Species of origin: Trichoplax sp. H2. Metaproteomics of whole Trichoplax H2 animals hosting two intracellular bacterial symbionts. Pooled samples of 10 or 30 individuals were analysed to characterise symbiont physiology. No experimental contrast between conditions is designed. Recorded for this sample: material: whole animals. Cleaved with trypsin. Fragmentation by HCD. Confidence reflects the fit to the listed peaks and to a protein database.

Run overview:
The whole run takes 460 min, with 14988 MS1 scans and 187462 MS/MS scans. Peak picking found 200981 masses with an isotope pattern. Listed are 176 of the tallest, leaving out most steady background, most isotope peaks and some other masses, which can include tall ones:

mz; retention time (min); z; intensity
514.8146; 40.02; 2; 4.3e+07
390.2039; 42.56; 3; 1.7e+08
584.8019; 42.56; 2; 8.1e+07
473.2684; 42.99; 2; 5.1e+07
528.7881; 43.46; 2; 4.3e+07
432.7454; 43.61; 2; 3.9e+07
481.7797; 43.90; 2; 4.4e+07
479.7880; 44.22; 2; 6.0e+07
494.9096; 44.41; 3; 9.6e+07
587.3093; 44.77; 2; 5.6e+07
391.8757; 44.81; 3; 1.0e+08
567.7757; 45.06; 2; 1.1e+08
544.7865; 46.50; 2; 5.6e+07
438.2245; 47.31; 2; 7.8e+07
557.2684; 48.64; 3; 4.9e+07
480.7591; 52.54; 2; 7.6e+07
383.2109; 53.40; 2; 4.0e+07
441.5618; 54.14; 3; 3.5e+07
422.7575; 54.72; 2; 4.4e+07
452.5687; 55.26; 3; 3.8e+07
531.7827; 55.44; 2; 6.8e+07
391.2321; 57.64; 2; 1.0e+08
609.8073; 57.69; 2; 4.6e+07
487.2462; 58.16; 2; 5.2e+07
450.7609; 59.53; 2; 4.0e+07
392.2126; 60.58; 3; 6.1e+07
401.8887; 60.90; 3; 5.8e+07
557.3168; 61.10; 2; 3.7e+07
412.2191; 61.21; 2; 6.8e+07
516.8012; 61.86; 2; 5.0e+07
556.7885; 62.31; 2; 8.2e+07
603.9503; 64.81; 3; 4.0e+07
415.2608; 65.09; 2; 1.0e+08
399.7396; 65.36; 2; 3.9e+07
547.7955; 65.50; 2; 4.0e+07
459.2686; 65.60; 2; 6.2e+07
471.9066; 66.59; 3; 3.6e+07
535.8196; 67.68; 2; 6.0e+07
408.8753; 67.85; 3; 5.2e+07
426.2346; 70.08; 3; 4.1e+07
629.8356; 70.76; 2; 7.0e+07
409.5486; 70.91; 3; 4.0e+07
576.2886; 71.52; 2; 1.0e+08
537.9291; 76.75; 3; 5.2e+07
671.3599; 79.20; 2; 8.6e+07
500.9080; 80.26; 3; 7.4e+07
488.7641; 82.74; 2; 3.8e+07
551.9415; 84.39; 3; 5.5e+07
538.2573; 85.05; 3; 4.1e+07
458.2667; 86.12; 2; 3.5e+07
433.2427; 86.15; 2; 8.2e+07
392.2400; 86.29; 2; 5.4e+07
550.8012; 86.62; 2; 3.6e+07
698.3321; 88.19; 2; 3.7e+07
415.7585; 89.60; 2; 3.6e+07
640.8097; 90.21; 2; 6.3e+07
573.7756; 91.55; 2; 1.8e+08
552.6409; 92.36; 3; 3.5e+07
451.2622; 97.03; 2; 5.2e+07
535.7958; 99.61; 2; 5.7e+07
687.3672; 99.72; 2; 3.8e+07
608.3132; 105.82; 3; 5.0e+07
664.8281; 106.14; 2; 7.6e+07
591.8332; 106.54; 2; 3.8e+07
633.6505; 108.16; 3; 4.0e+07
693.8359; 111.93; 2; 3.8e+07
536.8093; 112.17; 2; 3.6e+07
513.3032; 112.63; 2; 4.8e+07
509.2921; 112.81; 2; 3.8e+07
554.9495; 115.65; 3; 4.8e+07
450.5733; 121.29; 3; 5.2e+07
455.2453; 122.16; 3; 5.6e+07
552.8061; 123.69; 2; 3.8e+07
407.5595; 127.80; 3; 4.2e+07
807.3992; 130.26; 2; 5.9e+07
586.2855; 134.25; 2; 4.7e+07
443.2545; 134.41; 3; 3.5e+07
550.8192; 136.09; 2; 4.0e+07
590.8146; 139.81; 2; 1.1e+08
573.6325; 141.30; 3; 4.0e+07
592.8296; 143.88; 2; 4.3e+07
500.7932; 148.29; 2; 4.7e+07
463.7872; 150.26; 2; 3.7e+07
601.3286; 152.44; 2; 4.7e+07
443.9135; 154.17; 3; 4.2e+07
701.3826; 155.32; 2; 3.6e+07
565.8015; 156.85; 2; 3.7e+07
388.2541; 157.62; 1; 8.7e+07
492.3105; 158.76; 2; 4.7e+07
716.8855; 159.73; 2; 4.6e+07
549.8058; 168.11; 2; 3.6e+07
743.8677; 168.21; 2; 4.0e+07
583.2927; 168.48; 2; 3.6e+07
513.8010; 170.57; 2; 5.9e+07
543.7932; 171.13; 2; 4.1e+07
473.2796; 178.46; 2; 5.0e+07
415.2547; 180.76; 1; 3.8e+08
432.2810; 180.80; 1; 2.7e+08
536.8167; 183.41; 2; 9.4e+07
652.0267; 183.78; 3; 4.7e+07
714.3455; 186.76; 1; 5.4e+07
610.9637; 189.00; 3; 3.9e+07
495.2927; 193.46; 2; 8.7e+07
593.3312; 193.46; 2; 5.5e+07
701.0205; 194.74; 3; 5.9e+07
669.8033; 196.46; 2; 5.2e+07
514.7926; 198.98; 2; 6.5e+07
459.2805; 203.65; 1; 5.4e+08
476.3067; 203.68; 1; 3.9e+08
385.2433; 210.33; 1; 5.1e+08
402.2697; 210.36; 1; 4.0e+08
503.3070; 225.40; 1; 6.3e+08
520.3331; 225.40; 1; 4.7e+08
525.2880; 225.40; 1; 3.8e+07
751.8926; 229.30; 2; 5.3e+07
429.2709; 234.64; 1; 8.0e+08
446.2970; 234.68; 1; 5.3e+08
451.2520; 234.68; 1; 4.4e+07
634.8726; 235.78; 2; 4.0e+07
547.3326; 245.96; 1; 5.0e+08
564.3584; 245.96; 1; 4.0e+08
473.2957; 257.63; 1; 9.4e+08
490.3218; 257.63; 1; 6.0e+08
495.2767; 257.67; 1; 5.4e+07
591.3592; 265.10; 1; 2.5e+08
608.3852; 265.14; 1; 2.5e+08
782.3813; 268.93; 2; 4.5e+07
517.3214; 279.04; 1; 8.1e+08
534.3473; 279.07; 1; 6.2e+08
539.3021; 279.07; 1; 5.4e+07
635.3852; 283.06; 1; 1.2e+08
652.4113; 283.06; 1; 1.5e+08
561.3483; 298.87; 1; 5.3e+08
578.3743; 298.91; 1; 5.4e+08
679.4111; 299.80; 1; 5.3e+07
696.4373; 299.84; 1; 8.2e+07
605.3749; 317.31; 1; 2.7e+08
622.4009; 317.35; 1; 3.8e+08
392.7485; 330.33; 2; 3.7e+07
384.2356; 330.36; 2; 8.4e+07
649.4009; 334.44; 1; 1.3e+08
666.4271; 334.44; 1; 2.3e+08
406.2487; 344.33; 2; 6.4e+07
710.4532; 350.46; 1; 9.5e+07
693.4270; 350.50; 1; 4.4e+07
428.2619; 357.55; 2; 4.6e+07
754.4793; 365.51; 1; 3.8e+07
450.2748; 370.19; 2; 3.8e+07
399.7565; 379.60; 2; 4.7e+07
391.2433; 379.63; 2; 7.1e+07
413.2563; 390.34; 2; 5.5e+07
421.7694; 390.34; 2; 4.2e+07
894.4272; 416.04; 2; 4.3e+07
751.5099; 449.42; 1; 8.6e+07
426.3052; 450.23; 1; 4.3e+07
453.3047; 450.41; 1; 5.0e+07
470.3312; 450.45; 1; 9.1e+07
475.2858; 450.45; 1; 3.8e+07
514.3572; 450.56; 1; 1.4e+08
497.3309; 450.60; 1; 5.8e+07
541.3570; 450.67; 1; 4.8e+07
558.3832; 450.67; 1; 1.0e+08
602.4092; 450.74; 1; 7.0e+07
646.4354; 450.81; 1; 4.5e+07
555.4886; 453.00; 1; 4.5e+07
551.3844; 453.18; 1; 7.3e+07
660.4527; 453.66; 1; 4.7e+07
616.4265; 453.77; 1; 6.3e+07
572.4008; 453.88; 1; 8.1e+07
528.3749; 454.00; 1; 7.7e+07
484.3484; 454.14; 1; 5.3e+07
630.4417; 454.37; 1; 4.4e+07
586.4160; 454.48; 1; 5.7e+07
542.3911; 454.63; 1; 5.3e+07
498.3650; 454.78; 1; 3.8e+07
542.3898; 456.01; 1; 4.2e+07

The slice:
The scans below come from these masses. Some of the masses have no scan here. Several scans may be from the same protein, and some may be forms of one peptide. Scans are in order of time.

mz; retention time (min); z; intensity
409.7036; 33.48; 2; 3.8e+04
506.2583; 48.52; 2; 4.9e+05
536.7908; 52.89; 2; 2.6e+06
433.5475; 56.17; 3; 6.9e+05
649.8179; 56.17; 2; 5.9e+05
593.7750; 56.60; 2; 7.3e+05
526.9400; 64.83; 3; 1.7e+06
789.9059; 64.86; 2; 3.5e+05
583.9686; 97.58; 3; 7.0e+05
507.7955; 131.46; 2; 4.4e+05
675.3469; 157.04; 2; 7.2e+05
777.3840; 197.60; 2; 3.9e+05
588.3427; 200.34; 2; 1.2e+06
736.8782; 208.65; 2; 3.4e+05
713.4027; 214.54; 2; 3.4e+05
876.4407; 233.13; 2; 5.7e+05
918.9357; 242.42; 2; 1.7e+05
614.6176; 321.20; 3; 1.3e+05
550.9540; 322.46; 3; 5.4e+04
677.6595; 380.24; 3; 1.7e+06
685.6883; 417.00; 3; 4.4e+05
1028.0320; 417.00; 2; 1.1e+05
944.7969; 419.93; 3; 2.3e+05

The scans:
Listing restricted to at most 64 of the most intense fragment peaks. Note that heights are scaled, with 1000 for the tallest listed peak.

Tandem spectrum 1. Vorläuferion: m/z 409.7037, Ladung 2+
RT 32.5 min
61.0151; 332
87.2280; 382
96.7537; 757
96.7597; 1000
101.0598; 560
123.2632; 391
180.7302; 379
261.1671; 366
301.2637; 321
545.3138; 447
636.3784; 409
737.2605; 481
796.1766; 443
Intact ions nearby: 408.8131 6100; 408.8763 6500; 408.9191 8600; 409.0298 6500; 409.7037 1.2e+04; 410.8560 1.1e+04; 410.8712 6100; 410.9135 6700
Annotation:
545.3138,y4
First choice: DASIQER
P(correct): 60%
Close rivals: anything else 40%
From: Probable arginine--tRNA ligase, mitochondrial (TRIADDRAFT_56525, B3RYE0, Trichoplax adhaerens), if the peptide is right

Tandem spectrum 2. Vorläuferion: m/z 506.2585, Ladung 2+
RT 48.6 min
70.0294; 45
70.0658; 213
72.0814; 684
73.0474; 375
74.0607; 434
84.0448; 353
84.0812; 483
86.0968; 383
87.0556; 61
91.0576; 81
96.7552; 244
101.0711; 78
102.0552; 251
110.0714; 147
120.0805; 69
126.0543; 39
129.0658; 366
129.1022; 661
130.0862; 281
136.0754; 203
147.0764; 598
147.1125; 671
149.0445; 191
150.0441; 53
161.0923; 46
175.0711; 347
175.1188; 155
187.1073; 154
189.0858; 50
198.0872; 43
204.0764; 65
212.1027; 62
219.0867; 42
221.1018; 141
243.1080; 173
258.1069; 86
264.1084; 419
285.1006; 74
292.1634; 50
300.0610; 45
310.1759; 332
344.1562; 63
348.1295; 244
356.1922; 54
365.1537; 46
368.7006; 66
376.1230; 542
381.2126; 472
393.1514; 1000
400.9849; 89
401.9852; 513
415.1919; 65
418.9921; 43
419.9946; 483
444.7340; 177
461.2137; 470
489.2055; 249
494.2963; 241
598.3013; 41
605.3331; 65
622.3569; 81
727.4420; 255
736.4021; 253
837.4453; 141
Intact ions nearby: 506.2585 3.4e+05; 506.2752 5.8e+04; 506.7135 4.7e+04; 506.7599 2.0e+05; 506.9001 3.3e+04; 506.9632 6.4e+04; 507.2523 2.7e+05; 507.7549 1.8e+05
Annotation:
147.1125,y1
310.1759,y2
381.2126,y3
494.2963,y4
622.3569,y5
736.4021,y6
368.7006,y6²⁺
837.4453,y7
175.0711,b2
129.1022,y1-H2O
130.0862,y1-NH3
292.1634,y2-H2O
605.3331,y5-NH3
258.1069,b3-H2O
147.0764,a2
344.1562,int. TNQ
356.1922,int. NQI
74.0607,imm. T
84.0448,imm. Q-NH3
84.0812,imm. K-NH3
86.0968,imm. L/I
87.0556,imm. N
101.0711,imm. Q
136.0754,imm. Y
First choice: SSTNQIAYK
P(correct): 99%
From: Melanotransferrin (TRIADDRAFT_52263, B3RM77, Trichoplax adhaerens)

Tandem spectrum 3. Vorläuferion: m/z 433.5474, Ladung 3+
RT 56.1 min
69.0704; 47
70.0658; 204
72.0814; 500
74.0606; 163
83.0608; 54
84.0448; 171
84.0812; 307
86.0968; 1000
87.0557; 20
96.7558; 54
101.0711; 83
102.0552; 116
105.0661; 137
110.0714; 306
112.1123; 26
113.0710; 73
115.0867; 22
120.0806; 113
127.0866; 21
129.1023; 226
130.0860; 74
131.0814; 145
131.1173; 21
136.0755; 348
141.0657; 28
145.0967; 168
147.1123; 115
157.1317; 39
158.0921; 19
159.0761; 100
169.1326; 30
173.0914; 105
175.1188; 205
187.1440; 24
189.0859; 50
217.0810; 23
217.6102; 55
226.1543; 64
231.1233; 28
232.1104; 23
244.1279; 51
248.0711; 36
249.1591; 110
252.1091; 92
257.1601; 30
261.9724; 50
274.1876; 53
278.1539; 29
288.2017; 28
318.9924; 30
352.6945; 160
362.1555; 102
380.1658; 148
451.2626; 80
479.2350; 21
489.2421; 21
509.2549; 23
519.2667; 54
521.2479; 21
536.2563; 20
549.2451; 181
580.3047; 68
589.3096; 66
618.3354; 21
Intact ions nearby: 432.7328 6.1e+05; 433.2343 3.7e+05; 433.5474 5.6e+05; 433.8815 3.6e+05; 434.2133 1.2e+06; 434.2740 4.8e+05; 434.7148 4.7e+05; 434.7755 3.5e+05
Annotation:
175.1188,y1
274.1876,y2
217.6102,y3²⁺
549.2451,y4
252.1091,b2
380.1658,b3
479.2350,b4
536.2563,b5
158.0921,y1-NH3
257.1601,y2-NH3
362.1555,b3-H2O
131.0814,int. GT-CO
141.0657,int. GT-H2O
159.0761,int. GT
72.0814,imm. V
74.0606,imm. T
84.0448,imm. Q-NH3
86.0968,imm. L/I
87.0557,imm. N
101.0711,imm. Q
110.0714,imm. H
First choice: HNQVGTIDC[+57.0215]VR
P(correct): 99%
From: Melanotransferrin (TRIADDRAFT_52263, B3RM77, Trichoplax adhaerens)

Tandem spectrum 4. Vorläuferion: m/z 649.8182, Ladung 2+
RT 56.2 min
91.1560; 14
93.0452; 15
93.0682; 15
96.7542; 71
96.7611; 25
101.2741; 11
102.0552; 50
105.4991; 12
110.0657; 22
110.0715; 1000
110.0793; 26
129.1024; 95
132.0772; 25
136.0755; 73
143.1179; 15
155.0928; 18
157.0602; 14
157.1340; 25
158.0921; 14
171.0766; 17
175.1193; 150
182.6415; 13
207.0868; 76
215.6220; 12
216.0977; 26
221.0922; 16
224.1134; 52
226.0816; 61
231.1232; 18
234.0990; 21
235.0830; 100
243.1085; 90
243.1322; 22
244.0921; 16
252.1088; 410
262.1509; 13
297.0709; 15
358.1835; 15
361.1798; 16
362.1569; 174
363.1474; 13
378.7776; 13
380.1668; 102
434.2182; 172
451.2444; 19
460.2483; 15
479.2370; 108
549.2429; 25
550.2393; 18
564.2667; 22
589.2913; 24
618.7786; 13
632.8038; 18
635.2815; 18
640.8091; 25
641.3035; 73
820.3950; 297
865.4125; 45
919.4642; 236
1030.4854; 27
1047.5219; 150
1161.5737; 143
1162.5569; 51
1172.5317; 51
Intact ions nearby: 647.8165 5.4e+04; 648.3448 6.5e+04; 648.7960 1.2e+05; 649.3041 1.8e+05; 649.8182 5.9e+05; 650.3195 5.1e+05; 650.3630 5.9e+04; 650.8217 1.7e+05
Same neutral mass as scan 3, at another charge and at about the same time. Shared peaks include that scan's b2, b3, b4, y1 and y4.
Annotation:
175.1193,y1
434.2182,y3
549.2429,y4
820.3950,y7
919.4642,y8
1047.5219,y9
1161.5737,y10
252.1088,b2
380.1668,b3
479.2370,b4
865.4125,b8
158.0921,y1-NH3
1030.4854,y9-NH3
234.0990,b2-H2O
235.0830,b2-NH3
362.1569,b3-H2O
224.1134,a2
640.8091,p-H2O²⁺
641.3035,p-NH3²⁺
243.1085,int. NQ
110.0715,imm. H
First choice: HNQVGTIDC[+57.0215]VR
P(correct): 99%
From: Melanotransferrin (TRIADDRAFT_52263, B3RM77, Trichoplax adhaerens)

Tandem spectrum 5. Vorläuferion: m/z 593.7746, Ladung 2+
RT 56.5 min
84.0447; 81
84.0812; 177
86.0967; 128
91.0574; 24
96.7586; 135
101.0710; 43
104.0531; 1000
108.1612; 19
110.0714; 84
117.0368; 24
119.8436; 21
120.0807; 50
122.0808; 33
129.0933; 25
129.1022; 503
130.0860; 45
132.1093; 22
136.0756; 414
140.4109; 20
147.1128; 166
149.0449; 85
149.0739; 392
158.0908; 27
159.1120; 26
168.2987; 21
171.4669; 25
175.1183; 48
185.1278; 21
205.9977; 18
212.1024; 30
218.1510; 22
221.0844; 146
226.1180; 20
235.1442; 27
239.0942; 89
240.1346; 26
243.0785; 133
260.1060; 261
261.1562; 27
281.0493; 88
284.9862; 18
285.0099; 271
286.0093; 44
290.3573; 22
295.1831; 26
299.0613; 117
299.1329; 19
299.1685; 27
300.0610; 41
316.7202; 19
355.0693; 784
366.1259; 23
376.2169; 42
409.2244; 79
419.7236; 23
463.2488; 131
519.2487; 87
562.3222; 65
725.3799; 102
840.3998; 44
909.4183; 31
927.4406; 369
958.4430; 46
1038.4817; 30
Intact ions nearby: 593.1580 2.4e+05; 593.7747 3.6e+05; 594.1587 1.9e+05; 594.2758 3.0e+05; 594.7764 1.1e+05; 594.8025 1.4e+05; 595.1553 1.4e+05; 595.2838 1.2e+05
Annotation:
147.1128,y1
218.1510,y2
376.2169,y4
463.2488,y5
562.3222,y6
725.3799,y7
840.3998,y8
927.4406,y9
260.1060,b2
129.1022,y1-H2O
130.0860,y1-NH3
909.4183,y9-H2O
1038.4817,y10-NH3
519.2487,y10-H2O²⁺
243.0785,b2-NH3
84.0447,imm. Q-NH3
84.0812,imm. K-NH3
101.0710,imm. Q
104.0531,imm. M
136.0756,imm. Y
First choice: MQSDYVSGTAK
P(correct): 99%
From: Deoxyribonuclease (TRIADDRAFT_25440, B3RWZ1, Trichoplax adhaerens)

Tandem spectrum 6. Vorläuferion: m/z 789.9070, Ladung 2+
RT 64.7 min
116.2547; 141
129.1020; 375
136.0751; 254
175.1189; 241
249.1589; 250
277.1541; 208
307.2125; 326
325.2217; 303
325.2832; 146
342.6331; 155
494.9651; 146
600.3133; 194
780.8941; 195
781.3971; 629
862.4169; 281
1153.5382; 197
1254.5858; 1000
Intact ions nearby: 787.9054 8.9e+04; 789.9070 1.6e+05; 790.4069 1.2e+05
Annotation:
175.1189,y1
862.4169,y7
1153.5382,y9
1254.5858,y10
325.2217,b3
307.2125,b3-H2O
780.8941,p-H2O²⁺
781.3971,p-NH3²⁺
136.0751,imm. Y
First choice: KPVTQYTQC[+57.0215]NLAR
P(correct): 90%
From: Melanotransferrin (TRIADDRAFT_52263, B3RM77, Trichoplax adhaerens)

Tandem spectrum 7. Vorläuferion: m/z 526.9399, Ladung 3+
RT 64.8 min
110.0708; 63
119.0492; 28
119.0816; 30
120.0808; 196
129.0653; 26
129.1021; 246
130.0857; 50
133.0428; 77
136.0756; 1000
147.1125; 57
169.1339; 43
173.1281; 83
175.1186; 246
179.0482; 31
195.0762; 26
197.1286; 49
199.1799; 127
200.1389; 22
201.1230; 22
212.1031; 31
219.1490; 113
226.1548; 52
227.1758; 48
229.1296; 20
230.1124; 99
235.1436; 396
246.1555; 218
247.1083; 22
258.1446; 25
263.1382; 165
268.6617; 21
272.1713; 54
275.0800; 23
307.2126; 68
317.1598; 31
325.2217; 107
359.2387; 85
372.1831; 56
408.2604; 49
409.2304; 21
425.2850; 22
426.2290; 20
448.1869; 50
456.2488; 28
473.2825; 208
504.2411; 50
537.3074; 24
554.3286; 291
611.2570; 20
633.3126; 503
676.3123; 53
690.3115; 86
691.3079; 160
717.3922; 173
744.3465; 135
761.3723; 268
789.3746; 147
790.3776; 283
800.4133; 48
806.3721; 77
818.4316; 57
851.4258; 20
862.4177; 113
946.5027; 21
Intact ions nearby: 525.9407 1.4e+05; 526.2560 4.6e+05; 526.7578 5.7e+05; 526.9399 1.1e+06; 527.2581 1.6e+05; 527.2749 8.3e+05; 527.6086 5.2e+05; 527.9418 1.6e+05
Same neutral mass as scan 6, at another charge and at about the same time. The peaks in common include scan 6's b3, y1 and y7.
Annotation:
175.1186,y1
246.1555,y2
359.2387,y3
473.2825,y4
633.3126,y5
317.1598,y5²⁺
761.3723,y6
862.4177,y7
226.1548,b2
325.2217,b3
554.3286,b5
717.3922,b6
818.4316,b7
946.5027,b8
229.1296,y2-NH3
744.3465,y6-NH3
504.2411,y8-H2O²⁺
307.2126,b3-H2O
408.2604,b4-H2O
537.3074,b5-NH3
268.6617,b5-H2O²⁺
169.1339,int. PV-CO
173.1281,int. VT-CO
197.1286,int. PV
201.1230,int. VT
212.1031,int. TQ-H2O
230.1124,int. TQ
275.0800,int. C[+57.0215]N
133.0428,imm. C(cam)
136.0756,imm. Y
First choice: KPVTQYTQC[+57.0215]NLAR
P(correct): 99%
From: Melanotransferrin (TRIADDRAFT_52263, B3RM77, Trichoplax adhaerens)

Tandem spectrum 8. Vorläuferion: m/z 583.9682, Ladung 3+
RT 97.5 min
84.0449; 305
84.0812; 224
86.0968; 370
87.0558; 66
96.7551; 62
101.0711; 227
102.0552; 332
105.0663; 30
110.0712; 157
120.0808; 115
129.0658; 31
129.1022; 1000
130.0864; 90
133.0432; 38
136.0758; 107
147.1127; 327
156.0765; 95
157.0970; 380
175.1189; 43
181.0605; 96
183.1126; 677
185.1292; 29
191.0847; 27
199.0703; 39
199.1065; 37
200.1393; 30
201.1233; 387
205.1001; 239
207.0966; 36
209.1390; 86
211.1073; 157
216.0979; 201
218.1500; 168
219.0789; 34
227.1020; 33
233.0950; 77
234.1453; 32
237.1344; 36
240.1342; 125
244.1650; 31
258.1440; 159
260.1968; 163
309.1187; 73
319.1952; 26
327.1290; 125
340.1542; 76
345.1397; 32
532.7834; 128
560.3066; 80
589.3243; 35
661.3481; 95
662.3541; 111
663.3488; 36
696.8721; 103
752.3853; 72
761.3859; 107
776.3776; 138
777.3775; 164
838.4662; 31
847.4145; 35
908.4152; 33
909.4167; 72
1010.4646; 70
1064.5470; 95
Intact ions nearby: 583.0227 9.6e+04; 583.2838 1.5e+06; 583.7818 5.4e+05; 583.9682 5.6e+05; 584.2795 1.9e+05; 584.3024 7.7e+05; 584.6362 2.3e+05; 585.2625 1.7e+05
Annotation:
147.1127,y1
218.1500,y2
838.4662,y7
1064.5470,y9
532.7834,y9²⁺
589.3243,y10²⁺
696.8721,y12²⁺
761.3859,y13²⁺
129.1022,y1-H2O
130.0864,y1-NH3
200.1393,y2-H2O
752.3853,y13-H2O²⁺
211.1073,b2-H2O
340.1542,b3-H2O
102.0552,a1
201.1233,a2
327.1290,int. ESQ-H2O
345.1397,int. ESQ
84.0449,imm. E-H2O
84.0812,imm. K-NH3
86.0968,imm. L/I
101.0711,imm. Q
136.0758,imm. Y
First choice: EVESQLPEKTEYVAK
P(correct): 99%
From: Uncharacterized protein (TRIADDRAFT_58909, B3S405, Trichoplax adhaerens)
Apparently also in the isolation window: GVTMDTGGADLK, charge 2, m/z 582.78; its peaks: b2 157.0970, b3 258.1440, y2 260.1968, y6 560.3066, y7 661.3481, y8 776.3776

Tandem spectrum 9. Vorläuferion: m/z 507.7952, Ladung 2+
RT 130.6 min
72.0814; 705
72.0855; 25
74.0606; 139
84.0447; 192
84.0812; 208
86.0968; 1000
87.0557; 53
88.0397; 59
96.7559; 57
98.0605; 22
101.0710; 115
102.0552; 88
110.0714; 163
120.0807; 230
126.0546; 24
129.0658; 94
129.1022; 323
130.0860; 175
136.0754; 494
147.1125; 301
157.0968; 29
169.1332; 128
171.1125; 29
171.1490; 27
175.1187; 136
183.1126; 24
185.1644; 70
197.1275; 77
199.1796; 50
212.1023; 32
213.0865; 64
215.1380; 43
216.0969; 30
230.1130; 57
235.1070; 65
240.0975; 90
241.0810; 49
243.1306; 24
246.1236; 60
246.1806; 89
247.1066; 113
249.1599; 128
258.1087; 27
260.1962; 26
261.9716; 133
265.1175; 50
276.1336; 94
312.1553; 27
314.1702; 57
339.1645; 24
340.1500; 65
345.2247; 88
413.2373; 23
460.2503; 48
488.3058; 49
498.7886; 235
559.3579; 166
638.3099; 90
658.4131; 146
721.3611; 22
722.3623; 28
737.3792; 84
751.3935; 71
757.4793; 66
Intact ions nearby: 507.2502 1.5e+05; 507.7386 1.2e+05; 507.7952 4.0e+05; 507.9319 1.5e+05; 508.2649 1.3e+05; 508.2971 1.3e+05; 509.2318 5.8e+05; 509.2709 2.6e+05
Annotation:
147.1125,y1
246.1806,y2
488.3058,y4
658.4131,y6
757.4793,y7
258.1087,b2
129.1022,y1-H2O
130.0860,y1-NH3
240.0975,b2-H2O
241.0810,b2-NH3
339.1645,b3-H2O
340.1500,b3-NH3
638.3099,b6-H2O
751.3935,b7-H2O
101.0710,a1
230.1130,a2
498.7886,p-H2O²⁺
171.1125,int. VA
314.1702,int. AEL
413.2373,int. VAEL
72.0814,imm. V
84.0447,imm. E-H2O
84.0812,imm. K-NH3
86.0968,imm. L/I
102.0552,imm. E
First choice: QEVVAELVK
P(correct): 99%
From: Deoxyribonuclease (TRIADDRAFT_25440, B3RWZ1, Trichoplax adhaerens)

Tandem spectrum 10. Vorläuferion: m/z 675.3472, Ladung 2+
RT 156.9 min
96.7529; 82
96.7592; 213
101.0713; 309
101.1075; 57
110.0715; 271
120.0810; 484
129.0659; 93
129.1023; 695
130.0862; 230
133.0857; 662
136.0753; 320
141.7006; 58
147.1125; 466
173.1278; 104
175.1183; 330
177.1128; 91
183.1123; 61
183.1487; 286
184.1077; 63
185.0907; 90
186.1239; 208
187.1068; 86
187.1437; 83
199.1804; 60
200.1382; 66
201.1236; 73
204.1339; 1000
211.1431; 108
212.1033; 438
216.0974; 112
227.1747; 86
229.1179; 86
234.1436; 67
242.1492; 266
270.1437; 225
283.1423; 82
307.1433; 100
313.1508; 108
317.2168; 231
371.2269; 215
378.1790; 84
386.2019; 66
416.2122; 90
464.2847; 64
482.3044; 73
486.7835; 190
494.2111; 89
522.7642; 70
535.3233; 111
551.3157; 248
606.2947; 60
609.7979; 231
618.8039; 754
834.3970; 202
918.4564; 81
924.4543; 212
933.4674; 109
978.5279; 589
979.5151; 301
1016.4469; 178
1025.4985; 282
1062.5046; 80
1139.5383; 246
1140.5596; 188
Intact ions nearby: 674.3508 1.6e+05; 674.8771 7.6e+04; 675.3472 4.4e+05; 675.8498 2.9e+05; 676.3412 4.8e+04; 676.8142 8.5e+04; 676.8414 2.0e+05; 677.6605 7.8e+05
Annotation:
147.1125,y1
204.1339,y2
317.2168,y3
464.2847,y4
551.3157,y5
924.4543,y8
1025.4985,y9
1139.5383,y10
618.8039,y11²⁺
211.1431,b2
129.1023,y1-H2O
130.0862,y1-NH3
186.1239,y2-H2O
187.1068,y2-NH3
609.7979,y11-H2O²⁺
1016.4469,b9-NH3
183.1487,a2
313.1508,int. PNT
101.1075,imm. K
120.0810,imm. F
First choice: IPNTC[+57.0215]NVSFIGK
P(correct): 99%
From: Selenocysteine lyase (TRIADDRAFT_57638, B3S006, Trichoplax adhaerens)
Apparently also in the isolation window: SSIQVVELDAC[+57.0215]K, charge 2, m/z 674.84; its peaks: y2 307.1433, y3 378.1790, b4 416.2122, y7 834.3970, y8 933.4674

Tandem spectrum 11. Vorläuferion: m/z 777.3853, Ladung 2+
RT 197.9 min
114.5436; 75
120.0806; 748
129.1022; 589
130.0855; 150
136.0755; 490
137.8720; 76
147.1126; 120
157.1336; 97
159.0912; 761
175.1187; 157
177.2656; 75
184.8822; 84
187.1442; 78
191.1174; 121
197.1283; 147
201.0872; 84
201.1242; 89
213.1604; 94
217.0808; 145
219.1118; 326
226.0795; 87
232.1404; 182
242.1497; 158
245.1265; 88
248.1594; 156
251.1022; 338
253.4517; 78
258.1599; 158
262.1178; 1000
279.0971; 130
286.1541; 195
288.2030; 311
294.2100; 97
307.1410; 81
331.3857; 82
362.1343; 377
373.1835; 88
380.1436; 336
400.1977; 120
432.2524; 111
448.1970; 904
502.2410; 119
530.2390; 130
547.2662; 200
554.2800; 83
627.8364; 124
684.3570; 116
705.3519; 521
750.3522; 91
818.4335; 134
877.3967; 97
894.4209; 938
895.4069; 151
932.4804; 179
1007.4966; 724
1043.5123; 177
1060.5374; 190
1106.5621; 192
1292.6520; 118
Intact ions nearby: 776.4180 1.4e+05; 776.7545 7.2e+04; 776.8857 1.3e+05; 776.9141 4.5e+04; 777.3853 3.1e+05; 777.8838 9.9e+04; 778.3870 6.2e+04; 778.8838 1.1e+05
Annotation:
147.1126,y1
248.1594,y2
750.3522,y7
894.4209,y9
1007.4966,y10
1106.5621,y11
1292.6520,y12
262.1178,b2
448.1970,b3
547.2662,b4
129.1022,y1-H2O
130.0855,y1-NH3
877.3967,y9-NH3
530.2390,b4-NH3
213.1604,int. VI
217.0808,int. DT
258.1599,int. WV-CO
286.1541,int. WV
400.1977,int. NWV
120.0806,imm. F
159.0912,imm. W
First choice: FNWVIGSNADTTTK
P(correct): 99%
From: Deoxyribonuclease (TRIADDRAFT_25440, B3RWZ1, Trichoplax adhaerens)

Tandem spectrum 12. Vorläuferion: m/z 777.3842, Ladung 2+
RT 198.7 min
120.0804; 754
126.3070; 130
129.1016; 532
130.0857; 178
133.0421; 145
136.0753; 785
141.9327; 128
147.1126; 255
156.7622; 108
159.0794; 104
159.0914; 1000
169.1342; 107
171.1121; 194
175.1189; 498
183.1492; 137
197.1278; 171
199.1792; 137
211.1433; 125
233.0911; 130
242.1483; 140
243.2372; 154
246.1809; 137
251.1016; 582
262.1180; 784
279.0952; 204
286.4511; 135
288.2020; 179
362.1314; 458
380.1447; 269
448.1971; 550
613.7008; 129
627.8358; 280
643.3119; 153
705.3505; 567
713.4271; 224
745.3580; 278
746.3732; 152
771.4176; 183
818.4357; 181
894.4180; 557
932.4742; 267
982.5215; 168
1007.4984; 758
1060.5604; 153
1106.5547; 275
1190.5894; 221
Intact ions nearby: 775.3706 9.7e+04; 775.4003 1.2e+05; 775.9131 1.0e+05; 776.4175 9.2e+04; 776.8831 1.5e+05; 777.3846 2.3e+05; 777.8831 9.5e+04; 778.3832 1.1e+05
The same precursor as scan 11. The peaks in common include that scan's b2, b3, y1, y9 and y10.
Annotation:
147.1126,y1
894.4180,y9
1007.4984,y10
262.1180,b2
448.1971,b3
129.1016,y1-H2O
130.0857,y1-NH3
120.0804,imm. F
159.0914,imm. W
First choice: FNWVIGSNADTTTK
P(correct): 90%
From: Deoxyribonuclease (TRIADDRAFT_25440, B3RWZ1, Trichoplax adhaerens)

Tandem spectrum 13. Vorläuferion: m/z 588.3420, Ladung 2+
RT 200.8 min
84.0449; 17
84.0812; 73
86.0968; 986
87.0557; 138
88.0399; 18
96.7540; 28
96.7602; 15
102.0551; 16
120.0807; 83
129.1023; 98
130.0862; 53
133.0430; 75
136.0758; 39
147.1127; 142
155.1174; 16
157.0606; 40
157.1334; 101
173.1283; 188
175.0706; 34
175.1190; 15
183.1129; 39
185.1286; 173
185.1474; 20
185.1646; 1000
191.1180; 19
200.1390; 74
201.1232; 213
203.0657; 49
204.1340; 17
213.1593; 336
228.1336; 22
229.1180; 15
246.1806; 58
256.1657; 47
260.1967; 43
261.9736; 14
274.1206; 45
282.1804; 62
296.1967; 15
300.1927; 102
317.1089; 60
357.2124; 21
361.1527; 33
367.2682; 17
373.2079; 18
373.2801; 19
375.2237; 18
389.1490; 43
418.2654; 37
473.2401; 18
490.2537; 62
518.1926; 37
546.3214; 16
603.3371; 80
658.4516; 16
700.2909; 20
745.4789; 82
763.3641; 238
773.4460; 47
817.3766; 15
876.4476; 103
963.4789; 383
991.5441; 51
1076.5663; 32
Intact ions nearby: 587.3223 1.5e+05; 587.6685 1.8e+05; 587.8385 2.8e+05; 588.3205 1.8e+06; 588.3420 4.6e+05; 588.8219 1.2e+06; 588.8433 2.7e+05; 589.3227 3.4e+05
Annotation:
147.1127,y1
204.1340,y2
418.2654,y4
546.3214,y5
773.4460,y7
991.5441,y9
185.1286,b2
256.1657,b3
129.1023,y1-H2O
130.0862,y1-NH3
300.1927,y3-NH3
157.1334,a2
84.0449,imm. Q-NH3
84.0812,imm. K-NH3
86.0968,imm. L/I
87.0557,imm. N
120.0807,imm. F
First choice: IAAFNIQTLGK
P(correct): 99%
From: Deoxyribonuclease (TRIADDRAFT_25440, B3RWZ1, Trichoplax adhaerens)
Apparently also in the isolation window: VLSLC[+57.0215]LDEVK, charge 2, m/z 588.32; its peaks: b2 213.1593, y2 246.1806, y3 375.2237, y4 490.2537, y5 603.3371, y6 763.3641, y7 876.4476, y8 963.4789, y9 1076.5663

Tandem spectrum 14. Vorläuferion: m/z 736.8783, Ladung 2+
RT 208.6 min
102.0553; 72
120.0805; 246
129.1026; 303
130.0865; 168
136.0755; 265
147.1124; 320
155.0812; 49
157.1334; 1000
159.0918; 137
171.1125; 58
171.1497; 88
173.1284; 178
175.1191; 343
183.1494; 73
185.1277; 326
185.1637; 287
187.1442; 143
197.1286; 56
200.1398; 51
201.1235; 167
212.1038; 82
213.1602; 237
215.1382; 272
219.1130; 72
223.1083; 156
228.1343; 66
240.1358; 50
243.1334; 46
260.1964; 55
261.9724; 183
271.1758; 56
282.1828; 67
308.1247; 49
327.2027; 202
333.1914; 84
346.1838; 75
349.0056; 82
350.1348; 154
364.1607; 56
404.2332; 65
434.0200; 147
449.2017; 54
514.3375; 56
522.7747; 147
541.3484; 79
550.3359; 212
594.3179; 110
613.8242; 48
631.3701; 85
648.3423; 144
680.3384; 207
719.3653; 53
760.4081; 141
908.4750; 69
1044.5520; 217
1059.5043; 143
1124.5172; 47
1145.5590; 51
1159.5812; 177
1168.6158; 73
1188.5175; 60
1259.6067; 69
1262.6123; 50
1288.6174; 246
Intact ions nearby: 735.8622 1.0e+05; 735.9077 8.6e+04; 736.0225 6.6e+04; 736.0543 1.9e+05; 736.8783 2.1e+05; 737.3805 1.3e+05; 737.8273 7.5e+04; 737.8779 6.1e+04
Annotation:
147.1124,y1
260.1964,y2
631.3701,y5
760.4081,y6
1044.5520,y9
522.7747,y9²⁺
1159.5812,y10
1288.6174,y11
185.1277,b2
129.1026,y1-H2O
130.0865,y1-NH3
157.1334,a2
102.0553,imm. E
First choice: AIEDGNLEELELK
P(correct): 99%
From: Uncharacterized protein (TRIADDRAFT_58909, B3S405, Trichoplax adhaerens)

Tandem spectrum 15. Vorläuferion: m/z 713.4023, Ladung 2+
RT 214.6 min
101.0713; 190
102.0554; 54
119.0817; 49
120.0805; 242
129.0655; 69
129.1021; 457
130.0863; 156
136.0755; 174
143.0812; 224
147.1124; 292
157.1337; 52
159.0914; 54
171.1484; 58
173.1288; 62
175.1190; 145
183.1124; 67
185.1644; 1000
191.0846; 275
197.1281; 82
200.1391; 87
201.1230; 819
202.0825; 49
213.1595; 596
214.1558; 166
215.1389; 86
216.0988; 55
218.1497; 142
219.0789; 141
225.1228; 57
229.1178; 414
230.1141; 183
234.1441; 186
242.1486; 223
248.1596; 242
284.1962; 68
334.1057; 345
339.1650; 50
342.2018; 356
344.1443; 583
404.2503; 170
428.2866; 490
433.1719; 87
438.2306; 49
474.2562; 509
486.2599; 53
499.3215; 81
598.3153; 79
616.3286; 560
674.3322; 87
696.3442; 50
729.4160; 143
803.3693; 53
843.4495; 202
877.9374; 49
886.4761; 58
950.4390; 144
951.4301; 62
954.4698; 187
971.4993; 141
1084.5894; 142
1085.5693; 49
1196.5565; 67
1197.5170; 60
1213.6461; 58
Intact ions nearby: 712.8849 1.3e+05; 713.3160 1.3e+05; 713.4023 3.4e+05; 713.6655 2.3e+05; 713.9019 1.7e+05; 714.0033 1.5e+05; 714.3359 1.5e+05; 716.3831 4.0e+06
Annotation:
147.1124,y1
234.1441,y2
404.2503,y4
616.3286,y6
729.4160,y7
843.4495,y8
486.2599,y9²⁺
1084.5894,y10
1213.6461,y11
213.1595,b2
342.2018,b3
129.1021,y1-H2O
130.0863,y1-NH3
598.3153,y6-H2O
185.1644,a2
101.0713,imm. Q
102.0554,imm. E
First choice: IVELQNLPDGLSK
P(correct): 99%
From: Uncharacterized protein (TRIADDRAFT_58909, B3S405, Trichoplax adhaerens)
Apparently also in the isolation window: SMDVVSNASC[+57.0215]TTNC[+57.0215]LAPLAK, charge 3, m/z 713.67; its peaks: y2 218.1497, b2 219.0789, b3 334.1057, y4 428.2866, b4 433.1719, y5 499.3215, y8 886.4761

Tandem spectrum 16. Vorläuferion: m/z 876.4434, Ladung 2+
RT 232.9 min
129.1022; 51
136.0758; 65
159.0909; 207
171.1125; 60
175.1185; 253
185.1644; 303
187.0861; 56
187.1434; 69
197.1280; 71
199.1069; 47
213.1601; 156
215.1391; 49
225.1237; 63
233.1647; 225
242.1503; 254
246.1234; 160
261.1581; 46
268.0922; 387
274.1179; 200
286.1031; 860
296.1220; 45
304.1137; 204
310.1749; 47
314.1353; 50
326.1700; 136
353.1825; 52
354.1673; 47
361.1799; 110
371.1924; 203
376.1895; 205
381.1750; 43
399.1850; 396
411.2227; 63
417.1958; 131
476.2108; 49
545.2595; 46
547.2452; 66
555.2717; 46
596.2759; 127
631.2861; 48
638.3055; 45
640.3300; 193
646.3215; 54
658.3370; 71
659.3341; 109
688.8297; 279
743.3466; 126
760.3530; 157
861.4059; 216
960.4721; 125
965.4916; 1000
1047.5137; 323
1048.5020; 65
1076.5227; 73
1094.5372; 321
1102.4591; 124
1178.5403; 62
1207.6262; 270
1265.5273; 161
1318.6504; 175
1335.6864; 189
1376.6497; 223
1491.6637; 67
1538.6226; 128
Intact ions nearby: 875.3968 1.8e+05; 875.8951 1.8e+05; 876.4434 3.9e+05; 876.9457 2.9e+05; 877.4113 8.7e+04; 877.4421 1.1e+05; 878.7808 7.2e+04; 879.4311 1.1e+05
Annotation:
310.1749,y2
411.2227,y3
640.3300,y6
965.4916,y9
1094.5372,y10
1207.6262,y11
1335.6864,y12
304.1137,b3
417.1958,b4
545.2595,b5
658.3370,b6
129.1022,y1-H2O
1076.5227,y10-H2O
1318.6504,y12-NH3
659.3341,y12-H2O²⁺
286.1031,b3-H2O
399.1850,b4-H2O
187.1434,int. TI-CO
197.1280,int. TI-H2O
215.1391,int. TI
242.1503,int. IQ
326.1700,int. PLD
353.1825,int. QLE-H2O
371.1924,int. QLE
136.0758,imm. Y
First choice: DSTIQLEPLDSAATYK
P(correct): 90%
From: Melanotransferrin (TRIADDRAFT_52263, B3RM77, Trichoplax adhaerens)
Apparently also in the isolation window: IFDPTMSVTNVADADR, charge 2, m/z 876.41; its peaks: y1 175.1185, b2 261.1581, y3 361.1799, b3 376.1895, y4 476.2108, y5 547.2452, y7 760.3530, y8 861.4059, y9 960.4721, y11 1178.5403, y13 1376.6497, y14 1491.6637

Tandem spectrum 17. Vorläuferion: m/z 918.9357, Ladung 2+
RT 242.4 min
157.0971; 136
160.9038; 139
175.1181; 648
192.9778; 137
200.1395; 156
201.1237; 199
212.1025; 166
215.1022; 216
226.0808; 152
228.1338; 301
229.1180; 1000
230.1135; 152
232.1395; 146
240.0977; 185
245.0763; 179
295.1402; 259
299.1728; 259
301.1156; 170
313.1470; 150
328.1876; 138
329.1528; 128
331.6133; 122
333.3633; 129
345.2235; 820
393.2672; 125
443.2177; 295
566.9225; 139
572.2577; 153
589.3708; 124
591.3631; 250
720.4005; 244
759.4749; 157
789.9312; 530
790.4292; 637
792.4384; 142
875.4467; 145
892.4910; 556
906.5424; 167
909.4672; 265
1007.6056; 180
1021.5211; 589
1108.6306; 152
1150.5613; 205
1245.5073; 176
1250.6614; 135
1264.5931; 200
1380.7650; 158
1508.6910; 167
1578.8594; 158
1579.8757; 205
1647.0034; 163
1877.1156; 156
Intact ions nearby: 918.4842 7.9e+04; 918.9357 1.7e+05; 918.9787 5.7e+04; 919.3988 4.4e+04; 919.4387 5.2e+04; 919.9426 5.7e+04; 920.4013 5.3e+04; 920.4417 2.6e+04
Annotation: no ion series assigned
First choice: no reliable match
Part of the spectrum fits: IDVDENEETAEFVGIR, charge 2, m/z 918.44; its peaks: y1 175.1181, b2 229.1180, b3 328.1876, y3 345.2235, b5 572.2577, y5 591.3631, y6 720.4005, y8 892.4910, b11 1245.5073, y13 1508.6910

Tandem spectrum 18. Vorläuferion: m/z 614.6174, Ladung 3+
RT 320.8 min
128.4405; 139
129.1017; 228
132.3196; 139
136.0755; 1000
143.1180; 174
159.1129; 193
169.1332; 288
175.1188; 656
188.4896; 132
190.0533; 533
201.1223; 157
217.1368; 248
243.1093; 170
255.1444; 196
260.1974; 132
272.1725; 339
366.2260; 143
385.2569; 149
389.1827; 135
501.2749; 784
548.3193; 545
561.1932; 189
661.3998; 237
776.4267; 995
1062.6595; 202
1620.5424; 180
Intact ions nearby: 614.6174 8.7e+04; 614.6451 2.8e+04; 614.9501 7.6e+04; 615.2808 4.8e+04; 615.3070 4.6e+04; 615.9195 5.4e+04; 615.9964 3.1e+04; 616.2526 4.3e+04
Annotation: no ion series assigned
First choice: no peptide assigned

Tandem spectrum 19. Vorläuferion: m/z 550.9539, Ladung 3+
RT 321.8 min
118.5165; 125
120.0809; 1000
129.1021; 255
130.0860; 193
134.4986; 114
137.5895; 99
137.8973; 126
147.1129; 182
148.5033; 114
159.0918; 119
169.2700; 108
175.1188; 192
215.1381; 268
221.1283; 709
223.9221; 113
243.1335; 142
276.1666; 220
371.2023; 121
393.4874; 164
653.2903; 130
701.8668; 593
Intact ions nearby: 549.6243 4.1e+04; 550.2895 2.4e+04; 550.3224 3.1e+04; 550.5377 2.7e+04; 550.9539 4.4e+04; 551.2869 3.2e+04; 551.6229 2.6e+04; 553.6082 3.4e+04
Annotation: no ion series assigned
First choice: no confident match

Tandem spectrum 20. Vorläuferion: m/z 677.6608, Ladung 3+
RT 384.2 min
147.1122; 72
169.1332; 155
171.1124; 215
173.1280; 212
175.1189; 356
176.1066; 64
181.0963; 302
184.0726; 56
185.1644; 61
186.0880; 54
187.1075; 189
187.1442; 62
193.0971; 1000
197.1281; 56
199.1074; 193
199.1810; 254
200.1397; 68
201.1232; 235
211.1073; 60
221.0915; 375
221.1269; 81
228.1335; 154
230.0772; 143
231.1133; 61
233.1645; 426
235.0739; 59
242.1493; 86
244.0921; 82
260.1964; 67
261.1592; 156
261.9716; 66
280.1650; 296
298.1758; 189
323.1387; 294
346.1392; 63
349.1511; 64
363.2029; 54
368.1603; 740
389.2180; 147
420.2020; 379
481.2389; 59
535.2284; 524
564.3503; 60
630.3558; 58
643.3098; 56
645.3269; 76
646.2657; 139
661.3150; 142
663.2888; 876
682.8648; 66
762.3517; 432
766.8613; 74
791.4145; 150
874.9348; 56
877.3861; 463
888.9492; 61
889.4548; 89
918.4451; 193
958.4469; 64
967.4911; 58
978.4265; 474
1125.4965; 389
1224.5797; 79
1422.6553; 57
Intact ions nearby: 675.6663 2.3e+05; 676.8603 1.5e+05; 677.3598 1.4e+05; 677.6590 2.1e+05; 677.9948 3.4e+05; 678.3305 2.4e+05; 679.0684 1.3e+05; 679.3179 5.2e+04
Annotation: no ion series assigned
First choice: none found

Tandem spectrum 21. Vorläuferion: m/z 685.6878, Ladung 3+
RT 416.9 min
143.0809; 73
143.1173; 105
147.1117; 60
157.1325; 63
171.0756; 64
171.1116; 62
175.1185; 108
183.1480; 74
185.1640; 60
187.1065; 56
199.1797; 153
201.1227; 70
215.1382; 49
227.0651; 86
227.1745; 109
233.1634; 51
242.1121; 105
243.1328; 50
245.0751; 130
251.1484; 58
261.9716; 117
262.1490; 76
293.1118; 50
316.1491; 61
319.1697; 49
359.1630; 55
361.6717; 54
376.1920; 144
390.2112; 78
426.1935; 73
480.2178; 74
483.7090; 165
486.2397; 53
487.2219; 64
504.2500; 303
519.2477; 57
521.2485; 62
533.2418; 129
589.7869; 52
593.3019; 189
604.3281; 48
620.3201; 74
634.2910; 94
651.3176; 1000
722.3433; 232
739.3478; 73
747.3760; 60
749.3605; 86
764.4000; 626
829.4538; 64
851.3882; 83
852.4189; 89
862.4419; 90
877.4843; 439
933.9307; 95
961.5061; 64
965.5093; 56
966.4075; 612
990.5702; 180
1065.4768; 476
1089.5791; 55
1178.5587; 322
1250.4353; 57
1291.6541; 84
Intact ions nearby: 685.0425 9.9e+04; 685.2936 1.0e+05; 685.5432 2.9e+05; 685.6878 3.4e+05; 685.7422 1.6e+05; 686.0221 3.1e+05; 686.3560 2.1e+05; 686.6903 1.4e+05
Annotation:
175.1185,y1
262.1490,y2
376.1920,y3
504.2500,y4
651.3176,y5
764.4000,y6
877.4843,y7
990.5702,y8
251.1484,b2
480.2178,b4
593.3019,b5
722.3433,b6
361.6717,b6²⁺
851.3882,b7
426.1935,b7²⁺
966.4075,b8
483.7090,b8²⁺
1065.4768,b9
533.2418,b9²⁺
1178.5587,b10
589.7869,b10²⁺
1291.6541,b11
359.1630,y3-NH3
486.2397,y4-H2O
487.2219,y4-NH3
634.2910,y5-NH3
747.3760,y6-NH3
199.1797,int. LL-CO
215.1382,int. LE-CO
227.0651,int. ED-H2O
227.1745,int. LL
243.1328,int. LE
245.0751,int. ED
First choice: HIDNLEEDVLLLFQNSR
P(correct): 99%
From: Uncharacterized protein (TRIADDRAFT_58909, B3S405, Trichoplax adhaerens)

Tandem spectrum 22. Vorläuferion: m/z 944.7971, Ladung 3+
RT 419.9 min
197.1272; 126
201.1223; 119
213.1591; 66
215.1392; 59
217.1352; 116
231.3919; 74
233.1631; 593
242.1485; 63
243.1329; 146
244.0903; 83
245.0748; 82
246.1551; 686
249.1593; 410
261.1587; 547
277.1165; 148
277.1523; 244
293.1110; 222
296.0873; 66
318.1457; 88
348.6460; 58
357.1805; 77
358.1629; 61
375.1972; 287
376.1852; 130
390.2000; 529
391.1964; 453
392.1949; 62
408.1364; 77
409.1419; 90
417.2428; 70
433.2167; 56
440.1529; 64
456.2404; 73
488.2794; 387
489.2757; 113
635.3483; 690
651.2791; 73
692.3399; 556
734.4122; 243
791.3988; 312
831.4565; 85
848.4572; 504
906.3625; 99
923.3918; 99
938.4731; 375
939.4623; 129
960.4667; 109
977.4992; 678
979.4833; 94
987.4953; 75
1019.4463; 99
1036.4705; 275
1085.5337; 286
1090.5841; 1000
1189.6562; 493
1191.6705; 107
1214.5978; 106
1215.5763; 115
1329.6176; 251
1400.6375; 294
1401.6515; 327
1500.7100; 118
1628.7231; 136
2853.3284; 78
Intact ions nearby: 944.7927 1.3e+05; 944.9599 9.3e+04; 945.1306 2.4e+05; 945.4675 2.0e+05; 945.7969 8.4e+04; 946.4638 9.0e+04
Annotation:
246.1551,y2
375.1972,y3
488.2794,y4
635.3483,y5
734.4122,y6
848.4572,y7
977.4992,y8
1090.5841,y9
1189.6562,y10
277.1523,b2
391.1964,b3
651.2791,b5
923.3918,b8
1036.4705,b9
960.4667,y8-NH3
906.3625,b8-NH3
1019.4463,b9-NH3
249.1593,a2
201.1223,int. SL
213.1591,int. LV
215.1392,int. LE-CO
233.1631,int. FL-CO
242.1485,int. QI
243.1329,int. LE
244.0903,int. EN
245.0748,int. ED
261.1587,int. FL
293.1110,int. YE
390.2000,int. FLE
408.1364,int. YED
456.2404,int. VLEN
First choice: IYNMEGSQIYEDSLVLENVFLEAR
P(correct): 99%
From: Uncharacterized protein (TRIADDRAFT_58909, B3S405, Trichoplax adhaerens)

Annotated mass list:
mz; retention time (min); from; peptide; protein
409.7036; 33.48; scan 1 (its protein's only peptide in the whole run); DASIQER (uncertain); Probable arginine--tRNA ligase, mitochondrial (B3RYE0), if the peptide is right (rests on one peptide)
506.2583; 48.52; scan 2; SSTNQIAYK; Melanotransferrin (B3RM77)
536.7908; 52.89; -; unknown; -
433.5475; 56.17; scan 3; HNQVGTIDC[+57.0215]VR; Melanotransferrin (B3RM77)
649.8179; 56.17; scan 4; HNQVGTIDC[+57.0215]VR; Melanotransferrin (B3RM77)
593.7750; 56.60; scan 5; MQSDYVSGTAK; Deoxyribonuclease (B3RWZ1)
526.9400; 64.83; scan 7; KPVTQYTQC[+57.0215]NLAR; Melanotransferrin (B3RM77)
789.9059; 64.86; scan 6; KPVTQYTQC[+57.0215]NLAR; Melanotransferrin (B3RM77)
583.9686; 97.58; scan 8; EVESQLPEKTEYVAK; Uncharacterized protein (B3S405)
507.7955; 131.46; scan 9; QEVVAELVK; Deoxyribonuclease (B3RWZ1)
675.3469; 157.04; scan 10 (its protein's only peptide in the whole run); IPNTC[+57.0215]NVSFIGK; Selenocysteine lyase (B3S006) (rests on one peptide)
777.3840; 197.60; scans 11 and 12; FNWVIGSNADTTTK; Deoxyribonuclease (B3RWZ1)
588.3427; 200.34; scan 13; IAAFNIQTLGK; Deoxyribonuclease (B3RWZ1)
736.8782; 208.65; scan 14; AIEDGNLEELELK; Uncharacterized protein (B3S405)
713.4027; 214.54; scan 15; IVELQNLPDGLSK; Uncharacterized protein (B3S405)
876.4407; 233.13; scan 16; DSTIQLEPLDSAATYK; Melanotransferrin (B3RM77)
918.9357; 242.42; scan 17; unknown; -
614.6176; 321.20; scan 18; unknown; -
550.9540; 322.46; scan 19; unknown; -
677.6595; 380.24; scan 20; unknown; -
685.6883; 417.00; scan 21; HIDNLEEDVLLLFQNSR; Uncharacterized protein (B3S405)
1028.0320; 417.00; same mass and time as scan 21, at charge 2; HIDNLEEDVLLLFQNSR; Uncharacterized protein (B3S405)
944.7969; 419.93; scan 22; IYNMEGSQIYEDSLVLENVFLEAR; Uncharacterized protein (B3S405)

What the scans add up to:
- Scans 2, 3, 4, 6, 7 and 16: 4 peptides of Melanotransferrin (TRIADDRAFT_52263, B3RM77, Trichoplax adhaerens). These scans cover residues 46-56, 615-627, 640-648 and 690-705 of its 754 residues.
- Scans 5, 9, 11, 12 and 13: 4 peptides of Deoxyribonuclease (TRIADDRAFT_25440, B3RWZ1, Trichoplax adhaerens). These scans cover residues 16-26, 32-40, 204-217 and 233-243 of its 273 residues.
- Scans 8, 14, 15, 21 and 22: 5 peptides of Uncharacterized protein (TRIADDRAFT_58909, B3S405, Trichoplax adhaerens). These scans cover residues 228-240, 766-780, 1118-1130 and 1241-1281 of its 1351 residues.